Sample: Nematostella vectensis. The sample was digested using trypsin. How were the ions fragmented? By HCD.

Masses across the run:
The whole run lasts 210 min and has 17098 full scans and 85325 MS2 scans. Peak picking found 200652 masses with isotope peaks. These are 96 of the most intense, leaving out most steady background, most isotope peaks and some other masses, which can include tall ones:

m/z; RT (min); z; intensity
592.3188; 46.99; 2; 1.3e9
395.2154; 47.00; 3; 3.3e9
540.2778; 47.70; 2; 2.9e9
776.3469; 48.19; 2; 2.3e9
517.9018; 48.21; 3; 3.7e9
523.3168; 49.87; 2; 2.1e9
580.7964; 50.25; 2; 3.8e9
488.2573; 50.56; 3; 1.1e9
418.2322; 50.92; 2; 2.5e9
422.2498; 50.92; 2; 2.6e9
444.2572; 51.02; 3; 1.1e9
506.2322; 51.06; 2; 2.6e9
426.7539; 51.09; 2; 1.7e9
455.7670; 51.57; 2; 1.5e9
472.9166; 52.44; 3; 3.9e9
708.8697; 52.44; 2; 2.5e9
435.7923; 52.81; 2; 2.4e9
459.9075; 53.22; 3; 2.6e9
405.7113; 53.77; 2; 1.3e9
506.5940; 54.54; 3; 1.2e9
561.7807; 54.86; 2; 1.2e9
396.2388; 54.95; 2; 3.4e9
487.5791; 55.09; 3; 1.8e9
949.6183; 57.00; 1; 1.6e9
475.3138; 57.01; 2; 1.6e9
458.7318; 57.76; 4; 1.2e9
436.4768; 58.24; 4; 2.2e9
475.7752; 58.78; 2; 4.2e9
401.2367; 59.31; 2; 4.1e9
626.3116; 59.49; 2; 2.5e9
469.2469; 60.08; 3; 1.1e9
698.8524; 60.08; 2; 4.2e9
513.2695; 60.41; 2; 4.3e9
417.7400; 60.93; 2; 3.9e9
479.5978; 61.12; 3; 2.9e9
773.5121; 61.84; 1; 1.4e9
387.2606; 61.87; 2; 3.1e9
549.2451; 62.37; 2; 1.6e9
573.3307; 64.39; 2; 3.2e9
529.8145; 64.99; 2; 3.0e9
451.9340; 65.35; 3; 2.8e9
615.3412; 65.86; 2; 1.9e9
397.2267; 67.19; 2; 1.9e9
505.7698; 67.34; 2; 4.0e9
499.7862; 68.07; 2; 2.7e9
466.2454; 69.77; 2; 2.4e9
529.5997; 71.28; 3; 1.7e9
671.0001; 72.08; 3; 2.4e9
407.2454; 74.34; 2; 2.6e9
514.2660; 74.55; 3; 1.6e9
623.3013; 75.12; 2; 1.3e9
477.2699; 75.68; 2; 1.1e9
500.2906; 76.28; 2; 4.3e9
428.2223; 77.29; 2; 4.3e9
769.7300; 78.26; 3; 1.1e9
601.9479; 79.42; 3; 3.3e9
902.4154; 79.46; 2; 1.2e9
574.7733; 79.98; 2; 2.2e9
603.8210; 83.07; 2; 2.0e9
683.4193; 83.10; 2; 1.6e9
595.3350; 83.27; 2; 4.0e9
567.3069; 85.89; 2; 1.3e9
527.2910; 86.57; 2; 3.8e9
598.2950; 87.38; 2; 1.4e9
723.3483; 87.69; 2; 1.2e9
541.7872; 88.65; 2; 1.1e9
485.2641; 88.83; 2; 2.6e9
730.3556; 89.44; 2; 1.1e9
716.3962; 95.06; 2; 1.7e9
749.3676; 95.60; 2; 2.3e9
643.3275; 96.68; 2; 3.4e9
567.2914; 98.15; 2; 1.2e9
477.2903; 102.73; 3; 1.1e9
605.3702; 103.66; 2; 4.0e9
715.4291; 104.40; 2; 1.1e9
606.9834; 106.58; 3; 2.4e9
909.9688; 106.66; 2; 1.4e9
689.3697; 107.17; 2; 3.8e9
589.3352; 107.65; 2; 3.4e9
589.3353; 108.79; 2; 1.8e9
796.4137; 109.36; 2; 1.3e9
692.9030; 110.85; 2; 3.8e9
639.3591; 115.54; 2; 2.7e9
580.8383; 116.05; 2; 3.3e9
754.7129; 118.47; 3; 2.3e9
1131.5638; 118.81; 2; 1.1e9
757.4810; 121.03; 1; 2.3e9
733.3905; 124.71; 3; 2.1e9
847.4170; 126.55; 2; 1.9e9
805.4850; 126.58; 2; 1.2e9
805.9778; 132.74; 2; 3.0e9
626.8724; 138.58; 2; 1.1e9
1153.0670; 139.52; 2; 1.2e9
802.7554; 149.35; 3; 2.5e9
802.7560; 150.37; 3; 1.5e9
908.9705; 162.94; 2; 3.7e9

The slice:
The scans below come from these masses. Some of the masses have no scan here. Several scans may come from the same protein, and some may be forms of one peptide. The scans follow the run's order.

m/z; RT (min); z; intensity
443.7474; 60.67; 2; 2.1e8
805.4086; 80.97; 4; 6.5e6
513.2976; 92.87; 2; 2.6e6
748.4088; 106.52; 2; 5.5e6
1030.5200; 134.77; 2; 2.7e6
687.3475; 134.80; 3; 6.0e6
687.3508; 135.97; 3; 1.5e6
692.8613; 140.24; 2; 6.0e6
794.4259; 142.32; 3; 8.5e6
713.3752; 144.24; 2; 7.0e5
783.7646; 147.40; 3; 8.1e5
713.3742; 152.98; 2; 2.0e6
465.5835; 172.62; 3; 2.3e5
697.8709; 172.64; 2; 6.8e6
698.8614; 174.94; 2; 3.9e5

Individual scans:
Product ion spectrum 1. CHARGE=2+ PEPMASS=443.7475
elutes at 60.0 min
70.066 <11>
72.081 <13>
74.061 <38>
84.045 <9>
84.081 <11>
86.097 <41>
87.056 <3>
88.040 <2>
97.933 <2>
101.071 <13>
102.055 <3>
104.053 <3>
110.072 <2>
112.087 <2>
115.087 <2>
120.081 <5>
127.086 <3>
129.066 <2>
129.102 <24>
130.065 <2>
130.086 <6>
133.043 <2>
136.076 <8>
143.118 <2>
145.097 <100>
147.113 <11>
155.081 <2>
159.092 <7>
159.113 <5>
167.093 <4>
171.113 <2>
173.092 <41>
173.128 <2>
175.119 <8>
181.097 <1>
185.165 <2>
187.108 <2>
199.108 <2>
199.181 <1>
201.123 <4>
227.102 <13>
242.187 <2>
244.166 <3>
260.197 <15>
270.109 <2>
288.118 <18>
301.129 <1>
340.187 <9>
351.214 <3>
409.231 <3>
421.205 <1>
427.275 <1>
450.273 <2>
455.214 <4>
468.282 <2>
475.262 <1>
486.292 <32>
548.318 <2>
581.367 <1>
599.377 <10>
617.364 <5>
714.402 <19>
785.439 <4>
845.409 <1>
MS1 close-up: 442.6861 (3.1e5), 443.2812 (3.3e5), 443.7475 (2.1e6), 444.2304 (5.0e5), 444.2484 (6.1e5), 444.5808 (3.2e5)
Leading candidate: TADLPELK (very strong)
Source protein: Vitellogenin (NEMVEDRAFT_v1g205229, A7S177)
Labelled peaks: 147.113 [y1] | 260.197 [y2] | 486.292 [y4] | 599.377 [y5] | 714.402 [y6] | 785.439 [y7] | 173.092 [b2] | 288.118 [b3] | 129.102 [y1-H2O] | 130.086 [y1-NH3] | 242.187 [y2-H2O] | 468.282 [y4-H2O] | 581.367 [y5-H2O] | 155.081 [b2-H2O] | 270.109 [b3-H2O] | 74.061 [a1] | 145.097 [a2] | 199.108 [internal PE-CO] | 227.102 [internal PE] | 340.187 [internal LPE] | 455.214 [internal DLPE] | 70.066 [P immonium] | 84.045 [E-H2O immonium] | 84.081 [K-NH3 immonium] | 86.097 [L/I immonium] | 88.040 [D immonium] | 102.055 [E immonium]

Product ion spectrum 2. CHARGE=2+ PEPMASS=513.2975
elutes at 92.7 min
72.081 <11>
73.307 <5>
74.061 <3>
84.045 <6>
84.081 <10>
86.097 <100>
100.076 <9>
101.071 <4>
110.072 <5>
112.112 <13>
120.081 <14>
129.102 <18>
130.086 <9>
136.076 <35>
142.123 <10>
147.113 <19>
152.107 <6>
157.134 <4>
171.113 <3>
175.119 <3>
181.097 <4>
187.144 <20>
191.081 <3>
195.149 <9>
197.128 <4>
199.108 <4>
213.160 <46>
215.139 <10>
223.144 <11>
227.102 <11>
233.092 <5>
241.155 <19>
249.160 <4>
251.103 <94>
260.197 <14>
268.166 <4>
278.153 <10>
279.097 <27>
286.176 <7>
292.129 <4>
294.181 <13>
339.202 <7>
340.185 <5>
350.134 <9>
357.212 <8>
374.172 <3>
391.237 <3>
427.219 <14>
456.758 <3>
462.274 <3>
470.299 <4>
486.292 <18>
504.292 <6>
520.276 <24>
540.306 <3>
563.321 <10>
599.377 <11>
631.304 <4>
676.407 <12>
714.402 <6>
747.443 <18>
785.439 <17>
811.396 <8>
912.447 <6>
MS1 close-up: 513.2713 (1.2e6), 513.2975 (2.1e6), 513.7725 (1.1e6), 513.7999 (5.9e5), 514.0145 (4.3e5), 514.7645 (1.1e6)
Compared with scan 1, this peptide measures about 139.10 Da heavier. Recurring here: that scan's y1, y2, y4, y5, y6 and y7. Moved by the same mass: scan 1's b3 to 427.219 (b4 here).
Leading candidate: (+26)-LTADLPELK (strong)
Source protein: Vitellogenin (NEMVEDRAFT_v1g205229, A7S177)
Labelled peaks: 147.113 [y1] | 260.197 [y2] | 486.292 [y4] | 599.377 [y5] | 714.402 [y6] | 785.439 [y7] | 241.155 [b2] | 427.219 [b4] | 540.306 [b5] | 129.102 [y1-H2O] | 130.086 [y1-NH3] | 223.144 [b2-H2O] | 294.181 [b3-H2O] | 112.112 [a1] | 213.160 [a2] | 504.292 [precursor-H2O++] | 340.185 [internal LPE] | 74.061 [T immonium] | 84.045 [E-H2O immonium] | 84.081 [K-NH3 immonium] | 86.097 [L/I immonium]

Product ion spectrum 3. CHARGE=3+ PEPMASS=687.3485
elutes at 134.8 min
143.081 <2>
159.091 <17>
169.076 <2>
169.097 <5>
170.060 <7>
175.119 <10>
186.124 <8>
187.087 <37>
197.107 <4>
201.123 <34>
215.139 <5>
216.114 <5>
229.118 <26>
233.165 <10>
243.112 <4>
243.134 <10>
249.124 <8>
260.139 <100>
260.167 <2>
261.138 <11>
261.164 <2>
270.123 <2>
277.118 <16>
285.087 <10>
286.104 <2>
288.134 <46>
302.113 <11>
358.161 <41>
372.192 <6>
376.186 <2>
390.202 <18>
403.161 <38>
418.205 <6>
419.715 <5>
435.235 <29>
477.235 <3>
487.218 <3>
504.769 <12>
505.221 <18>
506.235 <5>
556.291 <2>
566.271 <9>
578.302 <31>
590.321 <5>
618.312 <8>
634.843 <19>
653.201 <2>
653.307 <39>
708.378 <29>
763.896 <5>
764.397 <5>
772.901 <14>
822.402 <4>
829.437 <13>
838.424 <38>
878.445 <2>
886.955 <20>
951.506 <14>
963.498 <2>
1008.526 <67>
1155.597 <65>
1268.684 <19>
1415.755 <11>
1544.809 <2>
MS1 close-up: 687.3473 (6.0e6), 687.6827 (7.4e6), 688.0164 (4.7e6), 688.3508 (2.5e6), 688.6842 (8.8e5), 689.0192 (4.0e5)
Leading candidate: TWDLEFLFGIK(cam)SMPYR (strong)
Source protein: Vitellogenin (NEMVEDRAFT_v1g205229, A7S177)
Labelled peaks: 175.119 [y1] | 435.235 [y3] | 566.271 [y4] | 653.307 [y5] | 838.424 [y6] | 419.715 [y6++] | 951.506 [y7] | 1008.526 [y8] | 504.769 [y8++] | 1155.597 [y9] | 578.302 [y9++] | 1268.684 [y10] | 634.843 [y10++] | 1415.755 [y11] | 708.378 [y11++] | 772.901 [y12++] | 829.437 [y13++] | 886.955 [y14++] | 288.134 [b2] | 403.161 [b3] | 418.205 [y3-NH3] | 763.896 [y12-H2O++] | 878.445 [y14-NH3++] | 270.123 [b2-H2O] | 260.139 [a2] | 201.123 [internal DL-CO] | 215.139 [internal LE-CO] | 229.118 [internal DL] | 243.134 [internal LE] | 249.124 [internal EF-CO] | 277.118 [internal EF] | 302.113 [internal WD] | 358.161 [internal DLE] | 372.192 [internal LEF-H2O] | 390.202 [internal LEF] | 159.091 [W immonium] | 764.397 [y12-H2O++ M+1]

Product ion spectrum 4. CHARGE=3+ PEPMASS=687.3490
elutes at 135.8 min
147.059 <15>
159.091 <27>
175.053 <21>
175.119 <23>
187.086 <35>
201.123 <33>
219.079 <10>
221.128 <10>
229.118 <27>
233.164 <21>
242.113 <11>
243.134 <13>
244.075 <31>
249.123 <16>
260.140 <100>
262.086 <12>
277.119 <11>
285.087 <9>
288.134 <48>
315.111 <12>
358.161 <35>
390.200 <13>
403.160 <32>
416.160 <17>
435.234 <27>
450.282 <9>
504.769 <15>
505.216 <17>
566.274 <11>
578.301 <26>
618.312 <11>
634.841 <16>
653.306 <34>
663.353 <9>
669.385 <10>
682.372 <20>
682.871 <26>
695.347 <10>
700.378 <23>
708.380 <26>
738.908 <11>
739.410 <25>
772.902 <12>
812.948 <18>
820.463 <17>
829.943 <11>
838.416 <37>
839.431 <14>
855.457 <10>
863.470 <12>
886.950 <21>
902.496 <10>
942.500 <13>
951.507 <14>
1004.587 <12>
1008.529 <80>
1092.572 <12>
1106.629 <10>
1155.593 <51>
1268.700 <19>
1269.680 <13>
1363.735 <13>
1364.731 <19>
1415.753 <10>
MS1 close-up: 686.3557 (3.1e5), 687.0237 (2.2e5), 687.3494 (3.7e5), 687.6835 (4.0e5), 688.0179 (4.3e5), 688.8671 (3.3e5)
Same precursor as scan 3. Shared peaks include scan 3's y8++, y9, y9++, y10++, y11, y11++, y12++ and y14++.
Leading candidate: TWDLEFLFGIK(cam)SMPYR (strong)
Source protein: Vitellogenin (NEMVEDRAFT_v1g205229, A7S177)
Labelled peaks: 175.119 [y1] | 435.234 [y3] | 566.274 [y4] | 653.306 [y5] | 838.416 [y6] | 951.507 [y7] | 1008.529 [y8] | 504.769 [y8++] | 1155.593 [y9] | 578.301 [y9++] | 634.841 [y10++] | 1415.753 [y11] | 708.380 [y11++] | 772.902 [y12++] | 886.950 [y14++] | 288.134 [b2] | 403.160 [b3] | 260.140 [a2] | 201.123 [internal DL-CO] | 219.079 [internal SM] | 229.118 [internal DL] | 243.134 [internal LE] | 249.123 [internal EF-CO] | 277.119 [internal EF] | 358.161 [internal DLE] | 390.200 [internal LEF] | 159.091 [W immonium]

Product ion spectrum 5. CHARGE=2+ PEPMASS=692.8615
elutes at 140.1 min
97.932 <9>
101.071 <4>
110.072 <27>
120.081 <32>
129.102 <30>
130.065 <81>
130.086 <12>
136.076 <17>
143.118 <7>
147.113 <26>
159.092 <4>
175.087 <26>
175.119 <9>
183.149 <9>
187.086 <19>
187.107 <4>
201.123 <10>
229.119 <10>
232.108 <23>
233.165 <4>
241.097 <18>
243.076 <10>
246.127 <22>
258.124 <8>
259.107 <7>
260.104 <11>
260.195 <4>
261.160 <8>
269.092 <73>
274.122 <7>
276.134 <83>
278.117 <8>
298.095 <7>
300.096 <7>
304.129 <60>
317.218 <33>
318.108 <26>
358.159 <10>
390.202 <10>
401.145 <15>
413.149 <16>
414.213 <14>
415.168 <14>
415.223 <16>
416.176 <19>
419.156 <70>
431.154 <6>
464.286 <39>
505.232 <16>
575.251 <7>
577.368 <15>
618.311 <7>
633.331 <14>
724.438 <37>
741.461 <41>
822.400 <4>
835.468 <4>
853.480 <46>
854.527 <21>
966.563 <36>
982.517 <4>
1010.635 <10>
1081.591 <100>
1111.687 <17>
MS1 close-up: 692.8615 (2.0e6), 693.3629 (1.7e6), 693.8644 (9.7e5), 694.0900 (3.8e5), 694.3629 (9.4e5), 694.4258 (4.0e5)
Leading candidate: TW(ox)DLEFLFGIK (moderate)
Source protein: Vitellogenin (NEMVEDRAFT_v1g205229, A7S177), if the peptide is right
Labelled peaks: 147.113 [y1] | 260.195 [y2] | 317.218 [y3] | 464.286 [y4] | 577.368 [y5] | 724.438 [y6] | 853.480 [y7] | 966.563 [y8] | 1081.591 [y9] | 304.129 [b2] | 419.156 [b3] | 129.102 [y1-H2O] | 130.086 [y1-NH3] | 835.468 [y7-H2O] | 633.331 [y10-H2O++] | 401.145 [b3-H2O] | 276.134 [a2] | 201.123 [internal DL-CO] | 229.119 [internal DL] | 233.165 [internal FL-CO] | 261.160 [internal FL] | 318.108 [internal W(ox)D] | 358.159 [internal DLE] | 390.202 [internal LEF] | 505.232 [internal DLEF] | 120.081 [F immonium] | 159.092 [W immonium]

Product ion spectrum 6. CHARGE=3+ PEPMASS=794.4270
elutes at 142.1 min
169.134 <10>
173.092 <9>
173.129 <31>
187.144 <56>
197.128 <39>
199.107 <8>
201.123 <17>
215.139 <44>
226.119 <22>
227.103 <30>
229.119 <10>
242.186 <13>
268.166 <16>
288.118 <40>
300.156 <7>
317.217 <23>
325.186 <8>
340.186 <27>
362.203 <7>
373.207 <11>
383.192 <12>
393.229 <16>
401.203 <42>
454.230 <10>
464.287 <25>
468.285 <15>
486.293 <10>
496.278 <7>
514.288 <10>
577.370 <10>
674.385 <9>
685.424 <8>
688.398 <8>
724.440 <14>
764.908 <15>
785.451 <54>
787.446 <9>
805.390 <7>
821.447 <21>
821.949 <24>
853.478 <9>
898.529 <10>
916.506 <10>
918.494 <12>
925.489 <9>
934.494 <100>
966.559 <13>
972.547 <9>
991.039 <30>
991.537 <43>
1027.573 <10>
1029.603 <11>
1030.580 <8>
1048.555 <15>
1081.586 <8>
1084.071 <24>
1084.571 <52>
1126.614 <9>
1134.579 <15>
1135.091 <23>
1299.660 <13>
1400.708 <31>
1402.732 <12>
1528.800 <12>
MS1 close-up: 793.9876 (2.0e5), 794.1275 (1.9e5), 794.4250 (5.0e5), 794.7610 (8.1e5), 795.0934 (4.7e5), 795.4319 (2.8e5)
Leading candidate: LTADLPELKTW(diox)DLEFLFGIK (strong)
Source protein: Vitellogenin (NEMVEDRAFT_v1g205229, A7S177)
Labelled peaks: 317.217 [y3] | 464.287 [y4] | 577.370 [y5] | 724.440 [y6] | 966.559 [y8] | 1081.586 [y9] | 1299.660 [y10] | 1400.708 [y11] | 821.447 [y13++] | 934.494 [y15++] | 991.039 [y16++] | 1048.555 [y17++] | 1084.071 [y18++] | 1134.579 [y19++] | 215.139 [b2] | 401.203 [b4] | 514.288 [b5] | 853.478 [b8] | 1528.800 [b13] | 764.908 [b13++] | 242.186 [y2-H2O] | 925.489 [y15-H2O++] | 197.128 [b2-H2O] | 268.166 [b3-H2O] | 383.192 [b4-H2O] | 496.278 [b5-H2O] | 187.144 [a2] | 373.207 [a4] | 486.293 [a5] | 173.092 [internal TA] | 199.107 [internal PE-CO] | 201.123 [internal DL-CO] | 227.103 [internal PE] | 229.119 [internal DL] | 288.118 [internal TAD] | 300.156 [internal ADL] | 340.186 [internal LPE] | 468.285 [internal PELK] | 821.949 [y13++ M+1] | 991.537 [y16++ M+1] | 1084.571 [y18++ M+1] | 1135.091 [y19++ M+1]

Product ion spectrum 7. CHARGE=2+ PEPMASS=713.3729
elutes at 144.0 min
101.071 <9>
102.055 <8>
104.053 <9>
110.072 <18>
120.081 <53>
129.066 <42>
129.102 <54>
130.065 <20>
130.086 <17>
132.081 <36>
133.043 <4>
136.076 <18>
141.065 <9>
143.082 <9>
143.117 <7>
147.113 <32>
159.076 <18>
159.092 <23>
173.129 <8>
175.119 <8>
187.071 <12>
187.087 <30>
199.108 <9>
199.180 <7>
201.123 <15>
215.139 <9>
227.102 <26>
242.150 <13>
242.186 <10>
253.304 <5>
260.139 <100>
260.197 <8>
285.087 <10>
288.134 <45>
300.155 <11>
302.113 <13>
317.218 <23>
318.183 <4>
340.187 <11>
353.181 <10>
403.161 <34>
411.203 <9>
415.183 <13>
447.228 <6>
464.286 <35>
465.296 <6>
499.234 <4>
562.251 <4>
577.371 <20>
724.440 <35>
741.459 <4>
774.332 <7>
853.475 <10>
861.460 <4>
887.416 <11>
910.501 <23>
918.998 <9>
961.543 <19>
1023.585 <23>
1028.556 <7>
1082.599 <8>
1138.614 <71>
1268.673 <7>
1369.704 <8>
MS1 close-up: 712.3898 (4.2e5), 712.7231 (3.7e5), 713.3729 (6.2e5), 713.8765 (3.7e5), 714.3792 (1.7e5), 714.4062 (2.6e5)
Compared with scan 3, this peptide measures about 634.29 Da lighter. Shared peaks include scan 3's b2 and b3. Shifted by that mass: that scan's y7 to 317.218 (y3 here).
Leading candidate: TWDLE(cam)FLFGIK (moderate)
Source protein: Vitellogenin (NEMVEDRAFT_v1g205229, A7S177), if the peptide is right
Labelled peaks: 147.113 [y1] | 260.197 [y2] | 317.218 [y3] | 464.286 [y4] | 577.371 [y5] | 724.440 [y6] | 910.501 [y7] | 1023.585 [y8] | 1138.614 [y9] | 288.134 [b2] | 403.161 [b3] | 129.102 [y1-H2O] | 130.086 [y1-NH3] | 242.186 [y2-H2O] | 260.139 [a2] | 300.155 [internal LE(cam)] | 302.113 [internal WD] | 318.183 [internal LFG] | 415.183 [internal DLE(cam)] | 562.251 [internal DLE(cam)F] | 120.081 [F immonium] | 159.092 [W immonium]

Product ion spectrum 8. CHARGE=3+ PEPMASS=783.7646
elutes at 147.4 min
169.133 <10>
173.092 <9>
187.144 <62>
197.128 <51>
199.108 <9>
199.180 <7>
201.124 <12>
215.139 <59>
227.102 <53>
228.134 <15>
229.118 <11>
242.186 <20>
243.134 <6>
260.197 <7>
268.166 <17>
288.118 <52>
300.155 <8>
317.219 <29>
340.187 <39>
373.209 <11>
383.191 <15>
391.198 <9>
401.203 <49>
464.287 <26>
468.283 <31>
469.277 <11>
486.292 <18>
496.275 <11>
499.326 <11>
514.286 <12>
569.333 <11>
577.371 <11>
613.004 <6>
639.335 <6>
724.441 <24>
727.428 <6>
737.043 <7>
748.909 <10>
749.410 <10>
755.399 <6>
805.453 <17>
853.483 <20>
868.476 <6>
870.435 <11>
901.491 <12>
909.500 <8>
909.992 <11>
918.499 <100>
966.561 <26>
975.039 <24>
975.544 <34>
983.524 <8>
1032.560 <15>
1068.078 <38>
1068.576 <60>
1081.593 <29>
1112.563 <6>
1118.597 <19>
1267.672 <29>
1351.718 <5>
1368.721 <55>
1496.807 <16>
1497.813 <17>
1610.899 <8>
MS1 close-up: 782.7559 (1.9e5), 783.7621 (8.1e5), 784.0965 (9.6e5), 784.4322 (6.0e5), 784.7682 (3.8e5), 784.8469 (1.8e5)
Against scan 6, the neutral mass is about 31.99 Da lighter. Shared peaks include that scan's b4, b5, y3, y4, y5, y6, y8 and y9. Moved by the same mass, divided by the ion's charge: scan 6's b13 to 1496.807, b13++ to 748.909, y10 to 1267.672, y11 to 1368.721, y13++ to 805.453.
Leading candidate: LTADLPELKTWDLEFLFGIK (very strong)
Source protein: Vitellogenin (NEMVEDRAFT_v1g205229, A7S177)
Labelled peaks: 260.197 [y2] | 317.219 [y3] | 464.287 [y4] | 577.371 [y5] | 724.441 [y6] | 966.561 [y8] | 1081.593 [y9] | 1267.672 [y10] | 1368.721 [y11] | 805.453 [y13++] | 918.499 [y15++] | 975.039 [y16++] | 1032.560 [y17++] | 1068.078 [y18++] | 1118.597 [y19++] | 215.139 [b2] | 401.203 [b4] | 514.286 [b5] | 1496.807 [b13] | 748.909 [b13++] | 242.186 [y2-H2O] | 909.500 [y15-H2O++] | 909.992 [y15-NH3++] | 197.128 [b2-H2O] | 268.166 [b3-H2O] | 383.191 [b4-H2O] | 496.275 [b5-H2O] | 187.144 [a2] | 373.209 [a4] | 486.292 [a5] | 173.092 [internal TA] | 199.108 [internal PE-CO] | 201.124 [internal DL-CO] | 227.102 [internal PE] | 229.118 [internal DL] | 243.134 [internal EL] | 288.118 [internal TAD] | 300.155 [internal ADL] | 340.187 [internal LPE] | 468.283 [internal PELK] | 569.333 [internal PELKT] | 749.410 [b13++ M+1] | 975.544 [y16++ M+1] | 1068.576 [y18++ M+1] | 1497.813 [b13 M+1]

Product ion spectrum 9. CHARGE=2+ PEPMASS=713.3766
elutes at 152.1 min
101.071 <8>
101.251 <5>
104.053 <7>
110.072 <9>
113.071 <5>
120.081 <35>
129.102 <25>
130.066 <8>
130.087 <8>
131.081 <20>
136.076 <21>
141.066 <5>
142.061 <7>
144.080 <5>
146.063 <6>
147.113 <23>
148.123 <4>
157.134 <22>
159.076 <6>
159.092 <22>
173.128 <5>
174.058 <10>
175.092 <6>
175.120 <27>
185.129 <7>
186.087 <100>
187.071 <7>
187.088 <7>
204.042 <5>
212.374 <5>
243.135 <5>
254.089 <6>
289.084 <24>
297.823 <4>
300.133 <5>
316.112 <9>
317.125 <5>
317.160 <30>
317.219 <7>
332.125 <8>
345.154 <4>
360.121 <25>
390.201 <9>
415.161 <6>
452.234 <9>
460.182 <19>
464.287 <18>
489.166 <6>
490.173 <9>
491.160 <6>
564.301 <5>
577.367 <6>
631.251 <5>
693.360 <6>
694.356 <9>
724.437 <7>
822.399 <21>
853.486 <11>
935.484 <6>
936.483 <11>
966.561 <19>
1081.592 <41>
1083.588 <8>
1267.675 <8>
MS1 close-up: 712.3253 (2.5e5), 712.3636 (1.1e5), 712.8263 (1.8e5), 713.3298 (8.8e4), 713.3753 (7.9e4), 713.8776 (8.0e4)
Relative to scan 8, this peptide measures about 923.53 Da lighter. Shared peaks include scan 8's y3, y4, y5, y6, y8, y9 and y10.
Leading candidate: (cam)-TWDLEFLFGIK (moderate)
Source protein: Vitellogenin (NEMVEDRAFT_v1g205229, A7S177), if the peptide is right
Labelled peaks: 147.113 [y1] | 317.219 [y3] | 464.287 [y4] | 577.367 [y5] | 724.437 [y6] | 853.486 [y7] | 966.561 [y8] | 1081.592 [y9] | 1267.675 [y10] | 159.076 [b1] | 345.154 [b2] | 460.182 [b3] | 129.102 [y1-H2O] | 130.087 [y1-NH3] | 131.081 [a1] | 317.160 [a2] | 390.201 [internal LEF] | 120.081 [F immonium] | 159.092 [W immonium]

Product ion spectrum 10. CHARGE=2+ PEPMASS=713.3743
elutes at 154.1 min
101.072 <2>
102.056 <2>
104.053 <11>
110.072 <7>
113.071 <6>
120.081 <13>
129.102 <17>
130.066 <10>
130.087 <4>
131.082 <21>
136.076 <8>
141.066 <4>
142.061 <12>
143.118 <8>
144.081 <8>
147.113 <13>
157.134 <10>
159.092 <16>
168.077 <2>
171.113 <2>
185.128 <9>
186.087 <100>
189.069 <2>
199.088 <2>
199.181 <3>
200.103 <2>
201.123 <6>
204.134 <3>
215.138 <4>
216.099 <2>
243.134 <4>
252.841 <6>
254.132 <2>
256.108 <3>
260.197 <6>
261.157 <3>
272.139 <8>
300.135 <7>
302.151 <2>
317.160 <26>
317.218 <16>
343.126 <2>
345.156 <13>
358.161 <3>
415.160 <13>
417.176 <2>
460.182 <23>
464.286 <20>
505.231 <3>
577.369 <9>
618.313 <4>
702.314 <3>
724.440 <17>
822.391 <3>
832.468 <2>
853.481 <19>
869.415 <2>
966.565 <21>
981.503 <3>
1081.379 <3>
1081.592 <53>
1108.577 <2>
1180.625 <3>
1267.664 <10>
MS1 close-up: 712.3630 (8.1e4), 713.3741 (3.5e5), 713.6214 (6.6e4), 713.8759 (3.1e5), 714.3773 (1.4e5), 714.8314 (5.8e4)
Compared with scan 8, this peptide measures about 923.54 Da lighter. The peaks in common include scan 8's y2, y3, y4, y5, y6, y8, y9 and y10.
Leading candidate: (cam)-TWDLEFLFGIK (moderate)
Source protein: Vitellogenin (NEMVEDRAFT_v1g205229, A7S177), if the peptide is right
Labelled peaks: 147.113 [y1] | 260.197 [y2] | 317.218 [y3] | 464.286 [y4] | 577.369 [y5] | 724.440 [y6] | 853.481 [y7] | 966.565 [y8] | 1081.592 [y9] | 1267.664 [y10] | 345.156 [b2] | 460.182 [b3] | 702.314 [b5] | 129.102 [y1-H2O] | 130.087 [y1-NH3] | 131.082 [a1] | 317.160 [a2] | 143.118 [internal GI-CO] | 171.113 [internal GI] | 215.138 [internal LE-CO] | 243.134 [internal LE] | 261.157 [internal FL] | 358.161 [internal DLE] | 505.231 [internal DLEF] | 102.056 [E immonium] | 120.081 [F immonium] | 159.092 [W immonium]

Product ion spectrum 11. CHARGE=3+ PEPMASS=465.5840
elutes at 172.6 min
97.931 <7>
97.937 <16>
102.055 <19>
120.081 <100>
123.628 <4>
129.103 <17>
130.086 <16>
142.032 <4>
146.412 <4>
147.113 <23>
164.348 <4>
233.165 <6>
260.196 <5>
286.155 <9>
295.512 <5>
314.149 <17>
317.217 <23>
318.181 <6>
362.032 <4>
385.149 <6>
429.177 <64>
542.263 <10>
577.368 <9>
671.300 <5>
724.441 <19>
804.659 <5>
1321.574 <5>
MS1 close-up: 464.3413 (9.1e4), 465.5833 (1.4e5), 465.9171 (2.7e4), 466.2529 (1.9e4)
Relative to scan 8, this peptide measures about 954.54 Da lighter. Shared peaks include scan 8's y2, y3, y5 and y6. Shifted by that mass: that scan's b13 to 542.263 (b4 here).
Leading candidate: (+26)-TWDLEFLFGIK (strong)
Source protein: Vitellogenin (NEMVEDRAFT_v1g205229, A7S177)
Labelled peaks: 147.113 [y1] | 260.196 [y2] | 317.217 [y3] | 577.368 [y5] | 724.441 [y6] | 314.149 [b2] | 429.177 [b3] | 542.263 [b4] | 671.300 [b5] | 129.103 [y1-H2O] | 130.086 [y1-NH3] | 286.155 [a2] | 318.181 [internal LFG] | 102.055 [E immonium] | 120.081 [F immonium]

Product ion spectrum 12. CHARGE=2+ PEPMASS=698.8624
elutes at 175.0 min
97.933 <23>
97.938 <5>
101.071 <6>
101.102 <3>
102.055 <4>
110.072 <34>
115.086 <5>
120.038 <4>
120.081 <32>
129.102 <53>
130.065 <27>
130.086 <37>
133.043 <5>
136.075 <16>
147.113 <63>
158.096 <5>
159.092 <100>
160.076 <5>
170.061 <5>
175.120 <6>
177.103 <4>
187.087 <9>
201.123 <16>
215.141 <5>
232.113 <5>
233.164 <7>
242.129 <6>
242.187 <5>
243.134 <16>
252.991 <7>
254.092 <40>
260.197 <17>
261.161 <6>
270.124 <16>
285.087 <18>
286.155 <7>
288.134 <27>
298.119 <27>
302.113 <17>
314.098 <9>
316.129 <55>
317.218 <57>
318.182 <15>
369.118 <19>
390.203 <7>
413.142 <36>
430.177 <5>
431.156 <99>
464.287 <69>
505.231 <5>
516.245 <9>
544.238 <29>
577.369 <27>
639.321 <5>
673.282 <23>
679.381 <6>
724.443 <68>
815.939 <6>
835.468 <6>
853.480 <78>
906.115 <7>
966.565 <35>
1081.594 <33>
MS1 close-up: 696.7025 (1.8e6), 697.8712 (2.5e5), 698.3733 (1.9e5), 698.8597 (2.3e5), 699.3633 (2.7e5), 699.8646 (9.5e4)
Compared with scan 11, the neutral mass is about 1.98 Da heavier. Shared peaks include that scan's y1, y2, y3, y5 and y6. Shifted by that mass: scan 11's b2 to 316.129, b3 to 431.156, b4 to 544.238, b5 to 673.282.
Leading candidate: (fo)-TWDLEFLFGIK (strong)
Source protein: Vitellogenin (NEMVEDRAFT_v1g205229, A7S177)
Labelled peaks: 147.113 [y1] | 260.197 [y2] | 317.218 [y3] | 464.287 [y4] | 577.369 [y5] | 724.443 [y6] | 853.480 [y7] | 966.565 [y8] | 1081.594 [y9] | 316.129 [b2] | 431.156 [b3] | 544.238 [b4] | 673.282 [b5] | 129.102 [y1-H2O] | 130.086 [y1-NH3] | 242.187 [y2-H2O] | 835.468 [y7-H2O] | 298.119 [b2-H2O] | 413.142 [b3-H2O] | 102.055 [a1] | 288.134 [a2] | 516.245 [a4] | 215.141 [internal LE-CO] | 233.164 [internal FL-CO] | 243.134 [internal LE] | 261.161 [internal FL] | 302.113 [internal WD] | 318.182 [internal LFG] | 390.203 [internal LEF] | 505.231 [internal DLEF] | 120.081 [F immonium] | 159.092 [W immonium]

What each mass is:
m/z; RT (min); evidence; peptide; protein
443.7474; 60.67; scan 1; TADLPELK; Vitellogenin (A7S177)
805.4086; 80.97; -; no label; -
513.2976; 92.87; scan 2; (+26)-LTADLPELK; Vitellogenin (A7S177)
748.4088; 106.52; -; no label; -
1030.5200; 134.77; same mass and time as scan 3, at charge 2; TWDLEFLFGIK(cam)SMPYR; Vitellogenin (A7S177)
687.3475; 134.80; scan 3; TWDLEFLFGIK(cam)SMPYR; Vitellogenin (A7S177)
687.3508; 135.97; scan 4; TWDLEFLFGIK(cam)SMPYR; Vitellogenin (A7S177)
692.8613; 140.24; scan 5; TW(ox)DLEFLFGIK (uncertain); Vitellogenin (A7S177), if the peptide is right
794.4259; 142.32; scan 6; LTADLPELKTW(diox)DLEFLFGIK; Vitellogenin (A7S177)
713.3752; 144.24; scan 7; TWDLE(cam)FLFGIK (uncertain); Vitellogenin (A7S177), if the peptide is right
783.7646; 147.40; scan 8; LTADLPELKTWDLEFLFGIK; Vitellogenin (A7S177)
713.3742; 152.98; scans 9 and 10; (cam)-TWDLEFLFGIK (uncertain); Vitellogenin (A7S177), if the peptide is right
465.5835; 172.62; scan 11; (+26)-TWDLEFLFGIK; Vitellogenin (A7S177)
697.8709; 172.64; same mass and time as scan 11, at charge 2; (+26)-TWDLEFLFGIK; Vitellogenin (A7S177)
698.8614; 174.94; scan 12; (fo)-TWDLEFLFGIK; Vitellogenin (A7S177)

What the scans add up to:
- Scans 1, 2, 3, 4, 6, 8, 11 and 12: 5 peptides of Vitellogenin (NEMVEDRAFT_v1g205229, A7S177). These scans cover residues 1184-1208 of its 1488 residues. Scans 5, 7, 9 and 10 may belong here too.